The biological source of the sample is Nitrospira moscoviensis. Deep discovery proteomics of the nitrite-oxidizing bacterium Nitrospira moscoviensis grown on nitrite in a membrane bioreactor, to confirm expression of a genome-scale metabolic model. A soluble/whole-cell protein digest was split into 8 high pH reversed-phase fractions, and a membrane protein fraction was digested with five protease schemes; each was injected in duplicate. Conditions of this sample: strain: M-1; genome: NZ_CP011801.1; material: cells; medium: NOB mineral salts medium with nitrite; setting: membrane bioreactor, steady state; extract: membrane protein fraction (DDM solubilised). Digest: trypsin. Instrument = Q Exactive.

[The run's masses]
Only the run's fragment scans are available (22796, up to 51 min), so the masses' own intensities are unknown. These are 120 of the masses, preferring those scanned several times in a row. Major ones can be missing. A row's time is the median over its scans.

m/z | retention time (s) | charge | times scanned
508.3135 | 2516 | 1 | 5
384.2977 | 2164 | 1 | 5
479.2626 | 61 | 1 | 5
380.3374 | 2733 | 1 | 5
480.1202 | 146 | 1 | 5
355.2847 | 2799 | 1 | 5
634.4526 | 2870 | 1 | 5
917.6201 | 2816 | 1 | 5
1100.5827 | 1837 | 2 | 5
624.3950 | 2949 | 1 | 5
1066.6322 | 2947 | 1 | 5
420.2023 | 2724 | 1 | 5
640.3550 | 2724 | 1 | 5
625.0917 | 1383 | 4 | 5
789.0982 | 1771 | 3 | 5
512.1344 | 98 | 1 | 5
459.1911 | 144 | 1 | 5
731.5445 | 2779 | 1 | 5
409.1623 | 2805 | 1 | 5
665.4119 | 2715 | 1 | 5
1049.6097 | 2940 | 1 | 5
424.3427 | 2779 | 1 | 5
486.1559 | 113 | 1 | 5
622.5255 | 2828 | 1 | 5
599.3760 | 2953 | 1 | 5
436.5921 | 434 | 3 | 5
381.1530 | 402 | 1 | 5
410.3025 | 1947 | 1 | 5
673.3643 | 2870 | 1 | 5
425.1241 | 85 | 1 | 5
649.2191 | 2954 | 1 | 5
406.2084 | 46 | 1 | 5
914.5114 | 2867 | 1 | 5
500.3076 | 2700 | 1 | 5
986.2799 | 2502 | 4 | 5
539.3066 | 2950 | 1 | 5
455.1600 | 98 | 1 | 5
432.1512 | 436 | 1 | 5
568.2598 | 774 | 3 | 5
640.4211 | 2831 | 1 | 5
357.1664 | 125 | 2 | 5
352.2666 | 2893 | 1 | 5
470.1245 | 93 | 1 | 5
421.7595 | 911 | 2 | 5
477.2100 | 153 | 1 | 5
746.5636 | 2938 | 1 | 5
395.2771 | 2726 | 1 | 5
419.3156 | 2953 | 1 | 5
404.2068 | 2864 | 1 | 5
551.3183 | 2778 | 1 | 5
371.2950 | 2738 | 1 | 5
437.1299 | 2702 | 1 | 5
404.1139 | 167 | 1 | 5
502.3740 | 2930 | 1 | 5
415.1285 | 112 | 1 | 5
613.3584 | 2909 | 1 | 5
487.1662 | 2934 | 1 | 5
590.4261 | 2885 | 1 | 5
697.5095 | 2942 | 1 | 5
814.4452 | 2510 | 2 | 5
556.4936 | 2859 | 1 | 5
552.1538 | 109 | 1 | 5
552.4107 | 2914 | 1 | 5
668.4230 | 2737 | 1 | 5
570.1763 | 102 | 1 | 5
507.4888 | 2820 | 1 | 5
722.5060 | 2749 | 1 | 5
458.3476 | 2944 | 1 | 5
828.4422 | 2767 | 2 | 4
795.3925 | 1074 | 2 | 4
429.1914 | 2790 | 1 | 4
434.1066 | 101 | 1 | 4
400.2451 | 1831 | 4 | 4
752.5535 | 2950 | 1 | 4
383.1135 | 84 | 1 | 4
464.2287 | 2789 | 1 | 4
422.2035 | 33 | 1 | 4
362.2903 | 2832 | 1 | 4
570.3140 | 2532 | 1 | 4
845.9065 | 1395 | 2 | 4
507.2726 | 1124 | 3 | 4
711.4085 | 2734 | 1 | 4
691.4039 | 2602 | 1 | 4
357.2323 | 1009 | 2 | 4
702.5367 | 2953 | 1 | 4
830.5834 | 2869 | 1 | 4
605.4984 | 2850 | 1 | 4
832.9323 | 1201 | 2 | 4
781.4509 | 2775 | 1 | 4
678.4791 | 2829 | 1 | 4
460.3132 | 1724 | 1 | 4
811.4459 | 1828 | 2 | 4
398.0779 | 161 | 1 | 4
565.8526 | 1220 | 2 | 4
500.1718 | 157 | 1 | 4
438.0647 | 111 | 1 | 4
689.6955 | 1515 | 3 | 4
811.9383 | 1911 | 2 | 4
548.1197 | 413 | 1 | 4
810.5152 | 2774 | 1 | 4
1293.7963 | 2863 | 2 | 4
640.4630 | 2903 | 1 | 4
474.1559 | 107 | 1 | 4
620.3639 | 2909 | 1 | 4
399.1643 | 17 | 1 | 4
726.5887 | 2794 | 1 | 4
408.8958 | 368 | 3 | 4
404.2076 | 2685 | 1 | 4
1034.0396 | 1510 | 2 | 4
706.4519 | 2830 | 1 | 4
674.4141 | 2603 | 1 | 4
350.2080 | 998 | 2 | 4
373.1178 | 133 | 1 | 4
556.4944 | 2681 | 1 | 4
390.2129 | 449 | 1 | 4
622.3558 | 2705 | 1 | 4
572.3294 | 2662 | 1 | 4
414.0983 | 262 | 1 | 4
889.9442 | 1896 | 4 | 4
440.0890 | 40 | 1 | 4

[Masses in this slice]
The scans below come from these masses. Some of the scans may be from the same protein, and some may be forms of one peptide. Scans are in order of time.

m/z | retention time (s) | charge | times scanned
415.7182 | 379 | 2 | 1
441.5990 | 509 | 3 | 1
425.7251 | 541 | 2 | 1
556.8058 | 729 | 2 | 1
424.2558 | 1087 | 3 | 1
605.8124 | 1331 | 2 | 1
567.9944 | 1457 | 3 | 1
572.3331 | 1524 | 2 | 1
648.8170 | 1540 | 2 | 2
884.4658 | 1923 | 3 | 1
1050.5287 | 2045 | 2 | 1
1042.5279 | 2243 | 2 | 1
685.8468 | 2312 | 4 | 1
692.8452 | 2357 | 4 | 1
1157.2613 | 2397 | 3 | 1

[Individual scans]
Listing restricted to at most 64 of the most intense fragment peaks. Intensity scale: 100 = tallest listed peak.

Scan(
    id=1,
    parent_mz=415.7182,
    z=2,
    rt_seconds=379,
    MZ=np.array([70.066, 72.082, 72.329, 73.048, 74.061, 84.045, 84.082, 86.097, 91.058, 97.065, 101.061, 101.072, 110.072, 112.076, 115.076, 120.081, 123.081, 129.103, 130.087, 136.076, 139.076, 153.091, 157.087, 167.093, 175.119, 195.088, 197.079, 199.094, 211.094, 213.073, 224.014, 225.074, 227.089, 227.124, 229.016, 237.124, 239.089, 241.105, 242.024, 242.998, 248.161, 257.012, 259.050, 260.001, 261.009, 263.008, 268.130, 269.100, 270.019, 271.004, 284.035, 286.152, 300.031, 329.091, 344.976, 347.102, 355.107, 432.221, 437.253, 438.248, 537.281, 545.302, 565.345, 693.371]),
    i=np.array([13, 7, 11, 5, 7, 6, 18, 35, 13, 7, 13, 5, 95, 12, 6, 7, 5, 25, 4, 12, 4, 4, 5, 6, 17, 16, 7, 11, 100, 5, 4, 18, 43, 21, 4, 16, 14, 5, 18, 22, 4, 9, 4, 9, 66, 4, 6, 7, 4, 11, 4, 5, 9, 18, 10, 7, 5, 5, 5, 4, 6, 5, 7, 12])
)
Annotated peaks:
175.119  y1 +R
537.281  y4 +SFQ
693.371  y6 +GV
195.088  b2 +HG
286.152  y2-NH3
167.093  a2
72.082  imm. V
84.045  imm. Q-NH3
101.072  imm. Q
110.072  imm. H
120.081  imm. F
Candidate: HGVSFQR
Confidence: highly likely, 95%
Competing matches: -

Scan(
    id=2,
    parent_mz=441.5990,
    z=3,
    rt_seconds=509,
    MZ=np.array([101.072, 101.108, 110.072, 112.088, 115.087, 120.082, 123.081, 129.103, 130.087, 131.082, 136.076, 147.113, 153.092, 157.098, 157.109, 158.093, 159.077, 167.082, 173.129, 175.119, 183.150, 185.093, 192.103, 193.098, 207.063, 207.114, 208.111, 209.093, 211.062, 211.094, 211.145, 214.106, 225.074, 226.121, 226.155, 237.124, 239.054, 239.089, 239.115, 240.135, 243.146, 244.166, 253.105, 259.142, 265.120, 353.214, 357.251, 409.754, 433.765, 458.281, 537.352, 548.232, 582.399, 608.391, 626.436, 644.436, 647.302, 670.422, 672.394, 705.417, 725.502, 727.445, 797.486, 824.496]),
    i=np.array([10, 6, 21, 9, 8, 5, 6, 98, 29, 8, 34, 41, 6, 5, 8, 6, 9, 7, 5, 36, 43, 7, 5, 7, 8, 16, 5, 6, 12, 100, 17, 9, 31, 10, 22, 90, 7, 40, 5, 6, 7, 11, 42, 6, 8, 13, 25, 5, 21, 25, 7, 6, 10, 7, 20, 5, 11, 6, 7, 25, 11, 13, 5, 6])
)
Annotated peaks:
147.113  y1 +K
357.251  y3 +PI
582.399  y5 +PK
797.486  y7 +NT
243.146  b2 +KN
129.103  y1-H2O
130.087  y1-NH3
226.121  b2-NH3
101.108  a1
Candidate: KNPSVNTPKPIK
Confidence: more likely than not, 70%
Competing matches: -

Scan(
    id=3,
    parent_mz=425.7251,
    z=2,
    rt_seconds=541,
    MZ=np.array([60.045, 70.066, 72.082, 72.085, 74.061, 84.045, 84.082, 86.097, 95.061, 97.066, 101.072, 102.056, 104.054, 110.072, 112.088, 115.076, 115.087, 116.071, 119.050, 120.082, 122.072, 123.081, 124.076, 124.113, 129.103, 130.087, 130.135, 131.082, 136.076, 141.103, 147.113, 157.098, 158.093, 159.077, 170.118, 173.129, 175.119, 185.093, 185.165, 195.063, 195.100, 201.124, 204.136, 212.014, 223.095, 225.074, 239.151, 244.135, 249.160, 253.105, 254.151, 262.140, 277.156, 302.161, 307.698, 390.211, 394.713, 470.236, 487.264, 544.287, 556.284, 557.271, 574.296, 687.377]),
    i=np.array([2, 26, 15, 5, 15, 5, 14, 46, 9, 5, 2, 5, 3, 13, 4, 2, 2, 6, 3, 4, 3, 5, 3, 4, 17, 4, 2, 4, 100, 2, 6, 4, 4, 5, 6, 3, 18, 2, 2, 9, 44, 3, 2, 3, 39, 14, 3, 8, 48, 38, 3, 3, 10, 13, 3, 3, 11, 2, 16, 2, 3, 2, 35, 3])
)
Annotated peaks:
175.119  y1 +R
390.211  y3 +SQ
487.264  y4 +P
244.135  y4(2+)
574.296  y5 +S
687.377  y6 +L
277.156  b2 +YL
158.093  y1-NH3
470.236  y4-NH3
556.284  y5-H2O
557.271  y5-NH3
249.160  a2
157.098  internal SP-CO
173.129  internal LS-CO
185.093  internal SP
201.124  internal LS
60.045  imm. S
70.066  imm. P
84.045  imm. Q-NH3
86.097  imm. L/I
101.072  imm. Q
112.088  imm. R-NH3
136.076  imm. Y
Candidate: YLSPSQR
Confidence: almost certain, 99%
Competing matches: -

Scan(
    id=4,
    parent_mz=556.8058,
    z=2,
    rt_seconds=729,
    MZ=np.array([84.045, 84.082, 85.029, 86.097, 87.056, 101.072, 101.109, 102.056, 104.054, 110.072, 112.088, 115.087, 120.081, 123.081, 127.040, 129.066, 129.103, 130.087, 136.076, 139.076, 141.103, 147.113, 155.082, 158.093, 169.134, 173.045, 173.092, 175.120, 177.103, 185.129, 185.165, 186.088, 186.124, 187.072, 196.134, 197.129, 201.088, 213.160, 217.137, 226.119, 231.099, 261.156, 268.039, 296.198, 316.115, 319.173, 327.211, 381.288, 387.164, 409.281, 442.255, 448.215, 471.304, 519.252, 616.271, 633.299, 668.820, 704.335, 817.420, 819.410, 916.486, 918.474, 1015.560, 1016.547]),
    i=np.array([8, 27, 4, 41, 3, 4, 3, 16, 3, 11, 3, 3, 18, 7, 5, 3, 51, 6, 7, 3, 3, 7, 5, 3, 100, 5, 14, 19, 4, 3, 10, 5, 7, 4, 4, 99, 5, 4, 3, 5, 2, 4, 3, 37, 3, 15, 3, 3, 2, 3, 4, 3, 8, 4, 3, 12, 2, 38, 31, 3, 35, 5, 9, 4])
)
Annotated peaks:
175.120  y1 +R
319.173  y3 +GS
448.215  y4 +E
519.252  y5 +A
633.299  y6 +N
704.335  y7 +A
817.420  y8 +I
916.486  y9 +V
1015.560  y10 +V
197.129  b2 +PV
296.198  b3 +V
409.281  b4 +I
158.093  y1-NH3
616.271  y6-NH3
169.134  a2
381.288  a4
173.092  internal AE-CO
185.129  internal IA
185.165  internal VI-CO
186.088  internal AN
187.072  internal EG
201.088  internal AE
213.160  internal VI
84.045  imm. E-H2O
86.097  imm. L/I
87.056  imm. N
102.056  imm. E
112.088  imm. R-NH3
Candidate: PVVIANAEGSR
Confidence: almost certain, 99%
Competing matches: -

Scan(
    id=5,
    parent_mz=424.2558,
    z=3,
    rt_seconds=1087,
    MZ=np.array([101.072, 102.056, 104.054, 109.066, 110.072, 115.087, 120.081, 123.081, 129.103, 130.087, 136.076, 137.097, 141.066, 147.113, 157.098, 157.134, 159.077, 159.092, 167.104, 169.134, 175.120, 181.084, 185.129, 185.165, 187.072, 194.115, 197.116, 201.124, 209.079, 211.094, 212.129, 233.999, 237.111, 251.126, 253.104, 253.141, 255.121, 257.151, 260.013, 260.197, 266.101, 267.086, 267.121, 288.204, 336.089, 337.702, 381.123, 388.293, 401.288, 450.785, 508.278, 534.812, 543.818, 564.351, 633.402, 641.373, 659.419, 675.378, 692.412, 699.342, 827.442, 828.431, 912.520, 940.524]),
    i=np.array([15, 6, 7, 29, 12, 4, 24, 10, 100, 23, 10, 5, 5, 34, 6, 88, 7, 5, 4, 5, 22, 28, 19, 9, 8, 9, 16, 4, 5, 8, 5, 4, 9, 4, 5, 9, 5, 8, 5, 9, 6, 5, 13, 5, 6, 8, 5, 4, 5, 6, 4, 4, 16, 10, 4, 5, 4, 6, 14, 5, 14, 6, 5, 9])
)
Annotated peaks:
147.113  y1 +K
260.197  y2 +L
388.293  y3 +K
659.419  y5 +RD
450.785  y7(2+) +QL
543.818  y9(2+) +AD
185.129  b2 +AL
129.103  y1-H2O
130.087  y1-NH3
534.812  y9-H2O(2+)
157.134  a2
101.072  imm. Q
Candidate: ALADQLRDKLK
Confidence: almost certain, 99%
Competing matches: -

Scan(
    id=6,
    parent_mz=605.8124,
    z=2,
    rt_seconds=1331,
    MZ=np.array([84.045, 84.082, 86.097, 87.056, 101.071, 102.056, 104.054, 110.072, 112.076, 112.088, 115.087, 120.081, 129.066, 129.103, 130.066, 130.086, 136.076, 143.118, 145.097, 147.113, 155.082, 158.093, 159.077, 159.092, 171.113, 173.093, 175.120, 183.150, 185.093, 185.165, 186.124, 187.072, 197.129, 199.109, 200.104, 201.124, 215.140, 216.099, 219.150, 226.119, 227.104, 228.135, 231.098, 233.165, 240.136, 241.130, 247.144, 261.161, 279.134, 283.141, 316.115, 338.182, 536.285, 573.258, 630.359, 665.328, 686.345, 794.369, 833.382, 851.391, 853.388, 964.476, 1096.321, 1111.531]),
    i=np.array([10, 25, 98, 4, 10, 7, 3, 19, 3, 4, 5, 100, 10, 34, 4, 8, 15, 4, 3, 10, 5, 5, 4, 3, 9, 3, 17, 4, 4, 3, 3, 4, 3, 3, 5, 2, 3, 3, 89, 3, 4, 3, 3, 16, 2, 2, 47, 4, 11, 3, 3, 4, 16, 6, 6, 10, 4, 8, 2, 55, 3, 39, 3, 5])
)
Annotated peaks:
279.134  y2 +PY
536.285  y4 +TR
665.328  y5 +E
794.369  y6 +E
851.391  y7 +G
964.476  y8 +L
247.144  b2 +VF
833.382  y7-H2O
219.150  a2
143.118  internal LG-CO
159.077  internal GE-CO
171.113  internal LG
187.072  internal GE
231.098  internal ET
233.165  internal FL-CO
261.161  internal FL
316.115  internal GEE
84.045  imm. E-H2O
86.097  imm. L/I
102.056  imm. E
112.088  imm. R-NH3
120.081  imm. F
136.076  imm. Y
Candidate: VFLGEETRPY
Confidence: almost certain, 99%
Competing matches: -

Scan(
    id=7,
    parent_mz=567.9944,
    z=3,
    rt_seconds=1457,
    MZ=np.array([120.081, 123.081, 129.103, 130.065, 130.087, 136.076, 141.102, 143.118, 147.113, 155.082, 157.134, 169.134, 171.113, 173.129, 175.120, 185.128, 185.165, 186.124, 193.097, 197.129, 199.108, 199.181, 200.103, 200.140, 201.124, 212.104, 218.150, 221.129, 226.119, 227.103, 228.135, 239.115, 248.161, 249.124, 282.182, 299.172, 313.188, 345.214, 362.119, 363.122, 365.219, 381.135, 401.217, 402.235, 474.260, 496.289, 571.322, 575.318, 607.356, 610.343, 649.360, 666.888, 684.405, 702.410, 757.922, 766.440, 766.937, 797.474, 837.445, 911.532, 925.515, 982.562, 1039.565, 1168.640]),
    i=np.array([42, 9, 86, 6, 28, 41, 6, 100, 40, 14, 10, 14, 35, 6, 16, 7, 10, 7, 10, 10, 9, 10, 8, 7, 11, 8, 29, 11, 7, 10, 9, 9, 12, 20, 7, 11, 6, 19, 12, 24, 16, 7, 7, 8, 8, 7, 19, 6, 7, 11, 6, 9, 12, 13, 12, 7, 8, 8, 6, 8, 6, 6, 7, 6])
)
Annotated peaks:
147.113  y1 +K
218.150  y2 +A
365.219  y3 +F
607.356  y5 +NK
496.289  y8(2+) +RLD
610.343  y10(2+) +ID
666.888  y11(2+) +L
702.410  y12(2+) +A
766.440  y13(2+) +Q
171.113  b2 +AV
299.172  b3 +Q
129.103  y1-H2O
130.087  y1-NH3
200.140  y2-H2O
201.124  y2-NH3
757.922  y13-NH3(2+)
143.118  a2
313.188  internal QAL
120.081  imm. F
766.937  y13(2+) M+1
Candidate: AVQALIDRLDNKFAK
Confidence: almost certain, 99%
Competing matches: -

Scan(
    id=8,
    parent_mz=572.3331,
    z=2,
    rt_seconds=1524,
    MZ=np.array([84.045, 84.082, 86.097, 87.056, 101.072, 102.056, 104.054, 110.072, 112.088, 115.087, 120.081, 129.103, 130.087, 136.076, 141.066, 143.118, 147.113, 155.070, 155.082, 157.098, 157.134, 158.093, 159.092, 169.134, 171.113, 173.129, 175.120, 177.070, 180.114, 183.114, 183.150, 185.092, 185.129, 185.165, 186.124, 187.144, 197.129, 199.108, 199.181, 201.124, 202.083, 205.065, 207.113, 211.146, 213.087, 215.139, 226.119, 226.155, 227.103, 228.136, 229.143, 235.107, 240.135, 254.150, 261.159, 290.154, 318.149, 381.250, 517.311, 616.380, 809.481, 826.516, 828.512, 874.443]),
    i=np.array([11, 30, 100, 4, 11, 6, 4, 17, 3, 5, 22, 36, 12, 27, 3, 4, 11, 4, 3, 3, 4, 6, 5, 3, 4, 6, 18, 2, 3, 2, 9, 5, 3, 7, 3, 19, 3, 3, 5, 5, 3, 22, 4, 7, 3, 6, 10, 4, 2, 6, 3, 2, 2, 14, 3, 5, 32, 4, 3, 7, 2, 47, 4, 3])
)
Annotated peaks:
175.120  y1 +R
517.311  y5
616.380  y6 +V
826.516  y8 +PI
205.065  b2 +M(+15.99)G
318.149  b3 +I
158.093  y1-NH3
141.066  b2-CH4SO
254.150  b3-CH4SO
177.070  a2
290.154  a3
381.250  internal GIPI
86.097  imm. L/I
104.054  imm. M
112.088  imm. R-NH3
Candidate: M(+15.99)GIPIVALTGR
Confidence: almost certain, 99%
Competing matches: -

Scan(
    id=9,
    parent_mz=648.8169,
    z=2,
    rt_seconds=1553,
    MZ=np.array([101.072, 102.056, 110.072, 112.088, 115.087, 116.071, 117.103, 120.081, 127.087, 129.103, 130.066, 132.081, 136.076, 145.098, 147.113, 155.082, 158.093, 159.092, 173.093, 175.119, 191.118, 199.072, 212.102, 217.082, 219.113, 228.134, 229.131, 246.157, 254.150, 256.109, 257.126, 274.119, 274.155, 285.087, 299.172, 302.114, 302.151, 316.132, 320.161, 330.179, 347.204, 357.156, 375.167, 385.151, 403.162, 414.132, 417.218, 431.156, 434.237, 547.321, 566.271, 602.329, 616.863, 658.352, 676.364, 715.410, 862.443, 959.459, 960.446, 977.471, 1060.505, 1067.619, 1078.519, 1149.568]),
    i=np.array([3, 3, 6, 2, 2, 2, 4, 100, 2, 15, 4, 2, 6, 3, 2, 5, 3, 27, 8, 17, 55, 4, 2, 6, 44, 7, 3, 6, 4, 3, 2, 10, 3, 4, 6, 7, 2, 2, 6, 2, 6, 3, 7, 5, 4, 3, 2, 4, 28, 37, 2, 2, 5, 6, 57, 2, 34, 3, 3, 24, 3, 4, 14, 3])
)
Annotated peaks:
175.119  y1 +R
228.134  b2 +QV
375.167  b3 +M(+15.99)
959.459  b9
158.093  y1-NH3
357.156  b3-H2O
101.072  a1
102.056  imm. E
112.088  imm. R-NH3
136.076  imm. Y
Candidate: QVM(+15.99)EEAALAYR
Confidence: highly likely, 90%
Competing matches: -
Probable co-eluting peptide: FATNWELSTAR (2+), giving b2 219.113, y2 246.157, b3 320.161, y3 347.204, y4 434.237, y5 547.321, y6 676.364, y7 862.443

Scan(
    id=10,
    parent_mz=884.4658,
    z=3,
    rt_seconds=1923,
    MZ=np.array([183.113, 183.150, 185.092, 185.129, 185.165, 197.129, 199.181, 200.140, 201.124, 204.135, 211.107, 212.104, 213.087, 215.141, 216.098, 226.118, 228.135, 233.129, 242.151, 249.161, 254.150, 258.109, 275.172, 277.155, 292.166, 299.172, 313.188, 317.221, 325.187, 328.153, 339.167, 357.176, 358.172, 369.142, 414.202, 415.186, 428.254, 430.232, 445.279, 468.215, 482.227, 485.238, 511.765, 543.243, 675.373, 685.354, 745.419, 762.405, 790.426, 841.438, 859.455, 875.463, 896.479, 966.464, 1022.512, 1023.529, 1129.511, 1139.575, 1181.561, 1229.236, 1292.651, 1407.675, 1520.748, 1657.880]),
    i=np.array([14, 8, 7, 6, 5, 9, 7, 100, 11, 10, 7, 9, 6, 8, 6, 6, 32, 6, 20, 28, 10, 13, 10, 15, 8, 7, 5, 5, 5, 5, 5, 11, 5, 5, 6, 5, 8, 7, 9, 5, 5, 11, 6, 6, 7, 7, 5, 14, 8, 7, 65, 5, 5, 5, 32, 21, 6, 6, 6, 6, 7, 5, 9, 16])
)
Annotated peaks:
317.221  y3 +GLK
445.279  y4 +Q
675.373  y6 +TE
762.405  y7 +S
859.455  y8 +P
430.232  y8(2+)
1022.512  y9 +Y
511.765  y9(2+)
1292.651  y12 +NGV
1407.675  y13 +D
1520.748  y14 +L
228.135  b2 +NI
357.176  b3 +E
414.202  b4 +G
485.238  b5 +A
896.479  b16(2+)
428.254  y4-NH3
841.438  y8-H2O
211.107  b2-NH3
339.167  b3-H2O
468.215  b5-NH3
200.140  a2
185.092  internal PS
185.129  internal AL
242.151  internal LQ
249.161  internal LY-CO
258.109  internal EQ
277.155  internal LY
292.166  internal YK
299.172  internal QGL
313.188  internal ALQ
415.186  internal PSTE
543.243  internal PSTEQ
Candidate: NIEGALQLYKLDNGVYPSTEQGLK via the M+1 peak
Confidence: almost certain, 98%
Competing matches: -

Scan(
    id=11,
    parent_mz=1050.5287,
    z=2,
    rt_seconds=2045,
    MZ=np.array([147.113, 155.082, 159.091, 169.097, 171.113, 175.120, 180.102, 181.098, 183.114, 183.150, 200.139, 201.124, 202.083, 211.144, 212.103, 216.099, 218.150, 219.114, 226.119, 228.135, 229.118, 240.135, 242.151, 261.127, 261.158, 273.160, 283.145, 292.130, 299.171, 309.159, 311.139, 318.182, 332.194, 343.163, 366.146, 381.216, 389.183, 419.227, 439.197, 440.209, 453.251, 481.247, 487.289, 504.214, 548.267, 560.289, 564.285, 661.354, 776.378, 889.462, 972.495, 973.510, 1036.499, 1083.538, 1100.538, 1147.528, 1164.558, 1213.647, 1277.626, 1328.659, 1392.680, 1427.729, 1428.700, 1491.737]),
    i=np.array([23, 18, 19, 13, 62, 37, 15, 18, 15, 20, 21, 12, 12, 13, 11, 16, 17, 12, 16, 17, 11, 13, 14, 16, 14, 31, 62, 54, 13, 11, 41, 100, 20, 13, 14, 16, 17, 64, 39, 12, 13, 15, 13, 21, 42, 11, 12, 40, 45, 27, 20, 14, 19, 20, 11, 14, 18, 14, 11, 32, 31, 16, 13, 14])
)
Annotated peaks:
147.113  y1 +K
218.150  y2 +A
332.194  y3 +N
419.227  y4 +S
548.267  y5 +E
661.354  y6 +L
776.378  y7 +D
889.462  y8 +I
1036.499  y9 +M(+15.99)
1164.558  y10 +Q
1277.626  y11 +L
1392.680  y12 +D
1491.737  y13 +V
171.113  b2 +AV
318.182  b3 +F
481.247  b4 +Y
200.139  y2-H2O
201.124  y2-NH3
972.495  y9-CH4SO
1147.528  y10-NH3
1213.647  y11-CH4SO
453.251  a4
343.163  internal QVD
389.183  internal LQM(+15.99)
439.197  internal FYQ
504.214  internal DLQM(+15.99)
Candidate: AVFYQVDLQM(+15.99)IDLESNAK
Confidence: highly likely, 90%
Competing matches: -

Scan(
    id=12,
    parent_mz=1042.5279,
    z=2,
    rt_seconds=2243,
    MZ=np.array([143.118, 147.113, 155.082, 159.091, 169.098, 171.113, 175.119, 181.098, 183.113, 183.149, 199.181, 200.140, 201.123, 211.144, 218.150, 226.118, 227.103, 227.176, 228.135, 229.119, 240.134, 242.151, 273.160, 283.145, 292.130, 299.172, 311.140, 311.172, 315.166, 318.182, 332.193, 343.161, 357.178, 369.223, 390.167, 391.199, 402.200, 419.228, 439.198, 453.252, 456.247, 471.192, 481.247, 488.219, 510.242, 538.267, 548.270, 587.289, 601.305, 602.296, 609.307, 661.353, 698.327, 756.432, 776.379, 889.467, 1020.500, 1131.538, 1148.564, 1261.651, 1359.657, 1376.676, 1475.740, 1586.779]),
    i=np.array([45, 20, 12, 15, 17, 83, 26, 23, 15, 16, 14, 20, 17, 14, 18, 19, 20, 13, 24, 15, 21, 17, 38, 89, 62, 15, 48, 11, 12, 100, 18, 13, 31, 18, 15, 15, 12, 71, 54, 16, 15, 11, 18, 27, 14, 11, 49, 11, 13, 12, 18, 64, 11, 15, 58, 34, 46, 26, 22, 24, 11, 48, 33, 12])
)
Relative to scan 11, the neutral mass is about 16.00 Da lighter. Shared peaks include that scan's y1, y2, y3, y4, y5, y6, y7 and y8. Moved by the same mass: that scan's y9 to 1020.500, y10 to 1148.564, y11 to 1261.651, y12 to 1376.676, y13 to 1475.740.
Annotated peaks:
147.113  y1 +K
218.150  y2 +A
332.193  y3 +N
419.228  y4 +S
548.270  y5 +E
661.353  y6 +L
776.379  y7 +D
889.467  y8 +I
1020.500  y9 +M
1148.564  y10 +Q
1261.651  y11 +L
1376.676  y12 +D
1475.740  y13 +V
171.113  b2 +AV
318.182  b3 +F
481.247  b4 +Y
609.307  b5 +Q
200.140  y2-H2O
201.123  y2-NH3
315.166  y3-NH3
402.200  y4-NH3
1131.538  y10-NH3
1359.657  y12-NH3
1586.779  y14-NH3
143.118  a2
453.252  a4
228.135  internal QV
229.119  internal DL
242.151  internal LQ
283.145  internal FY-CO
292.130  internal YQ
311.140  internal FY
343.161  internal QVD
357.178  internal DLQ
391.199  internal YQV
439.198  internal FYQ
456.247  internal QVDL
488.219  internal DLQM
538.267  internal VFYQ
Candidate: AVFYQVDLQMIDLESNAK
Confidence: almost certain, 99%
Competing matches: -

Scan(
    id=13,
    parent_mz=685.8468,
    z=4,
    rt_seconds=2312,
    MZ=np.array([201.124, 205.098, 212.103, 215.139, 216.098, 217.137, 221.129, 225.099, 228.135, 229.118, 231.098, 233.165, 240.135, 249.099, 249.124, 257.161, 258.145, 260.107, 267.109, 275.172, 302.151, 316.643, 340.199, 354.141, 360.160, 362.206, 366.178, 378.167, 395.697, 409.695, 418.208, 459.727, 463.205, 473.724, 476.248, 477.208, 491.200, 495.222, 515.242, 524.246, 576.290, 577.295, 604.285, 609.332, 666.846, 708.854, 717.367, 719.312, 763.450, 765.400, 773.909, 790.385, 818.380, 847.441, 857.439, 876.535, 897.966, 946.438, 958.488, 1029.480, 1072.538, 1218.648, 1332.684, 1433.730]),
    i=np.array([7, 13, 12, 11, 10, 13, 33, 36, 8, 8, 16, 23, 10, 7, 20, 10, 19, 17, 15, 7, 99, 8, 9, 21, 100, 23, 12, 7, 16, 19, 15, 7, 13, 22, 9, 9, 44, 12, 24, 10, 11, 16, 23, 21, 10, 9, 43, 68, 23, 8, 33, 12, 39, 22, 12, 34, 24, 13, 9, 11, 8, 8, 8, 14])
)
Annotated peaks:
275.172  y2 +QK
362.206  y3 +S
476.248  y4 +N
577.295  y5 +T
609.332  y10(2+)
1332.684  y11 +D
666.846  y11(2+)
1433.730  y12 +T
717.367  y12(2+)
773.909  y13(2+) +I
847.441  y14(2+) +F
897.966  y15(2+) +T
225.099  b2 +SH
354.141  b3 +E
491.200  b4 +H
604.285  b5 +I
719.312  b6 +D
360.160  b6(2+)
818.380  b7 +V
409.695  b7(2+)
946.438  b8 +Q
473.724  b8(2+)
524.246  b9(2+) +T
257.161  y2-H2O
258.145  y2-NH3
708.854  y12-NH3(2+)
765.400  y13-NH3(2+)
1029.480  b9-H2O
515.242  b9-H2O(2+)
463.205  a4
576.290  a5
790.385  a7
201.124  internal ID-CO
215.139  internal IT
216.098  internal TN
221.129  internal TF-CO
228.135  internal VQ
229.118  internal ID
249.099  internal HE-H2O
249.124  internal TF
267.109  internal HE
366.178  internal HID
495.222  internal EHID
Candidate: SHEHIDVQTFITDLERELTNSQK
Confidence: almost certain, 99%
Competing matches: -

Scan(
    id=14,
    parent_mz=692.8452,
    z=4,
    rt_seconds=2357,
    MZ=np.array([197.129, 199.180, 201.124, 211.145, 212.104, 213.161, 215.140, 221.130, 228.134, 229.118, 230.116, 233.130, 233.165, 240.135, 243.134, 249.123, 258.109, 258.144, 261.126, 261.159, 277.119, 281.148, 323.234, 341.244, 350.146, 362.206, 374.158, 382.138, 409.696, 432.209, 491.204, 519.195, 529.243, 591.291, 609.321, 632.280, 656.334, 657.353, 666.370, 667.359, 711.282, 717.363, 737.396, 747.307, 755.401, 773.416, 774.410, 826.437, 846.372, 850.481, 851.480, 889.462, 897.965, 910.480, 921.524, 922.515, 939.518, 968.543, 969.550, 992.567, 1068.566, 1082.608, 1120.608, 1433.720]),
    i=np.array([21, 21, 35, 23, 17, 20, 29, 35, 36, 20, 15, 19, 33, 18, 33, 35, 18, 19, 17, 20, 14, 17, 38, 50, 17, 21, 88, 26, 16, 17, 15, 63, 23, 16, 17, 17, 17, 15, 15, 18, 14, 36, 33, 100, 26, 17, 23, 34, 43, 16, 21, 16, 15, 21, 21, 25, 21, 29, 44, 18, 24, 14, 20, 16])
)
Annotated peaks:
362.206  y3 +SQK
609.321  y10(2+)
1433.720  y12 +TD
717.363  y12(2+)
897.965  y15(2+) +TFI
382.138  b3 +(+27.99)-SHE
519.195  b4 +H
632.280  b5 +I
747.307  b6 +D
374.158  b6(2+)
846.372  b7 +V
258.144  y2-NH3
230.116  y4-NH3(2+)
889.462  y15-NH3(2+)
529.243  b9-H2O(2+)
491.204  a4
Candidate: (+27.99)-SHEHIDVQTFITDLERELTNSQK
Confidence: less likely, 35%
Competing matches: -

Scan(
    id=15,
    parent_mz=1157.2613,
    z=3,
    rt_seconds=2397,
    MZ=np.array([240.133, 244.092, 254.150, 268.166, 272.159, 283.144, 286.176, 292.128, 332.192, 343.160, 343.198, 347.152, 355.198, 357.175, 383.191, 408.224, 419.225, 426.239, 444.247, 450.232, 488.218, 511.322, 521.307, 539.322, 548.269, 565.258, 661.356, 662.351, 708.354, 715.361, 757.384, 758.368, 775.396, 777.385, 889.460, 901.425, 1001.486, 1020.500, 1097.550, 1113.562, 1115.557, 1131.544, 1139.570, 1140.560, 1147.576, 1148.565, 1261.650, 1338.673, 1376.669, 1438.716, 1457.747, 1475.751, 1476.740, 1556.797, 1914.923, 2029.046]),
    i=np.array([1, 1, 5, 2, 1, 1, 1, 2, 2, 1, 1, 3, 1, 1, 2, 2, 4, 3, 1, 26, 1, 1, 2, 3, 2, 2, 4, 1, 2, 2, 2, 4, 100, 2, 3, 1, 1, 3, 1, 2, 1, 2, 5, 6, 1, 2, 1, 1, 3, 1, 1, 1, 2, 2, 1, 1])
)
Compared with scan 12, the neutral mass is about 1385.72 Da heavier. Recurring here: that scan's y5, y6, y8, y9, y10, y11, y12 and y13.
Annotated peaks:
332.192  y3 +NAK
419.225  y4 +S
548.269  y5 +E
661.356  y6 +L
889.460  y8 +ID
1020.500  y9 +M
1148.565  y10 +Q
1261.650  y11 +L
1376.669  y12 +D
1475.751  y13 +V
272.159  b3 +GTI
343.198  b4 +A
444.247  b5 +T
1457.747  b15
1556.797  b16 +V
758.368  y7-H2O
1131.544  y10-NH3
1097.550  y19-H2O(2+)
254.150  b3-H2O
426.239  b5-H2O
539.322  b6-H2O
1139.570  b12-H2O
1338.673  b25-H2O(2+)
244.092  internal ADG
268.166  internal TIA-H2O
286.176  internal TIA
343.160  internal QVD
357.175  internal DLQ
488.218  internal DLQM
Candidate: GTIATILDEADGTKAVFYQVDLQMIDLESNAK
Confidence: highly likely, 90%
Competing matches: -

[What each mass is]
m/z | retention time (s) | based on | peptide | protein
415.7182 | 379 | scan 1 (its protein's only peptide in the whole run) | HGVSFQR | BrnT family toxin (A0A0K2GHI2) (rests on one peptide)
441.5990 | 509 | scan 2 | KNPSVNTPKPIK (uncertain) | Putative Monoheme cytochrome c (A0A0K2G8I5), if the peptide is right
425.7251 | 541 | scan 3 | YLSPSQR | gspG
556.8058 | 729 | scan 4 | PVVIANAEGSR | dnaK
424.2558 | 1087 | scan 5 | ALADQLRDKLK | alaS
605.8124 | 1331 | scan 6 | VFLGEETRPY | alaS
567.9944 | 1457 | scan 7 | AVQALIDRLDNKFAK | kdsD
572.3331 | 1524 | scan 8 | M(+15.99)GIPIVALTGR | kdsD
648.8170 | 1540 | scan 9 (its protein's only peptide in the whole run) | QVM(+15.99)EEAALAYR | Putative nickel insertion protein (A0A0K2G7U4) (rests on one peptide)
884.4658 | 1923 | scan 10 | NIEGALQLYKLDNGVYPSTEQGLK via the M+1 peak | gspG
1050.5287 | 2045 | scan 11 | AVFYQVDLQM(+15.99)IDLESNAK | Penicillin-binding protein activator LpoB (A0A0K2GF46)
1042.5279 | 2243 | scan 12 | AVFYQVDLQMIDLESNAK | Penicillin-binding protein activator LpoB (A0A0K2GF46)
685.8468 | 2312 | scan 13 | SHEHIDVQTFITDLERELTNSQK | Penicillin-binding protein activator LpoB (A0A0K2GF46)
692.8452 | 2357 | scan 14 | (+27.99)-SHEHIDVQTFITDLERELTNSQK (only a guess) | Penicillin-binding protein activator LpoB (A0A0K2GF46), if the peptide is right
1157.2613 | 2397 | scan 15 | GTIATILDEADGTKAVFYQVDLQMIDLESNAK | Penicillin-binding protein activator LpoB (A0A0K2GF46)

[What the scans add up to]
- Scans 3 and 10: 2 peptides of Type II secretion system core protein G (gspG, A0A0K2GCE2). These scans cover residues 83-106 and 141-147 of its 178 residues.
- Scans 5 and 6: 2 peptides of Alanine--tRNA ligase (alaS, A0A0K2GD80). These scans cover residues 50-59 and 787-797 of its 877 residues.
- Scans 7 and 8: 2 peptides of D-arabinose 5-phosphate isomerase (kdsD, A0A0K2GFH1). These scans cover residues 39-53 and 135-145 of its 342 residues.
- Scans 11, 12, 13 and 15: 3 peptides of Penicillin-binding protein activator LpoB (NITMOv2_3177, A0A0K2GF46). These scans cover residues 87-109 and 153-184 of its 203 residues. Scan 14 may belong here too.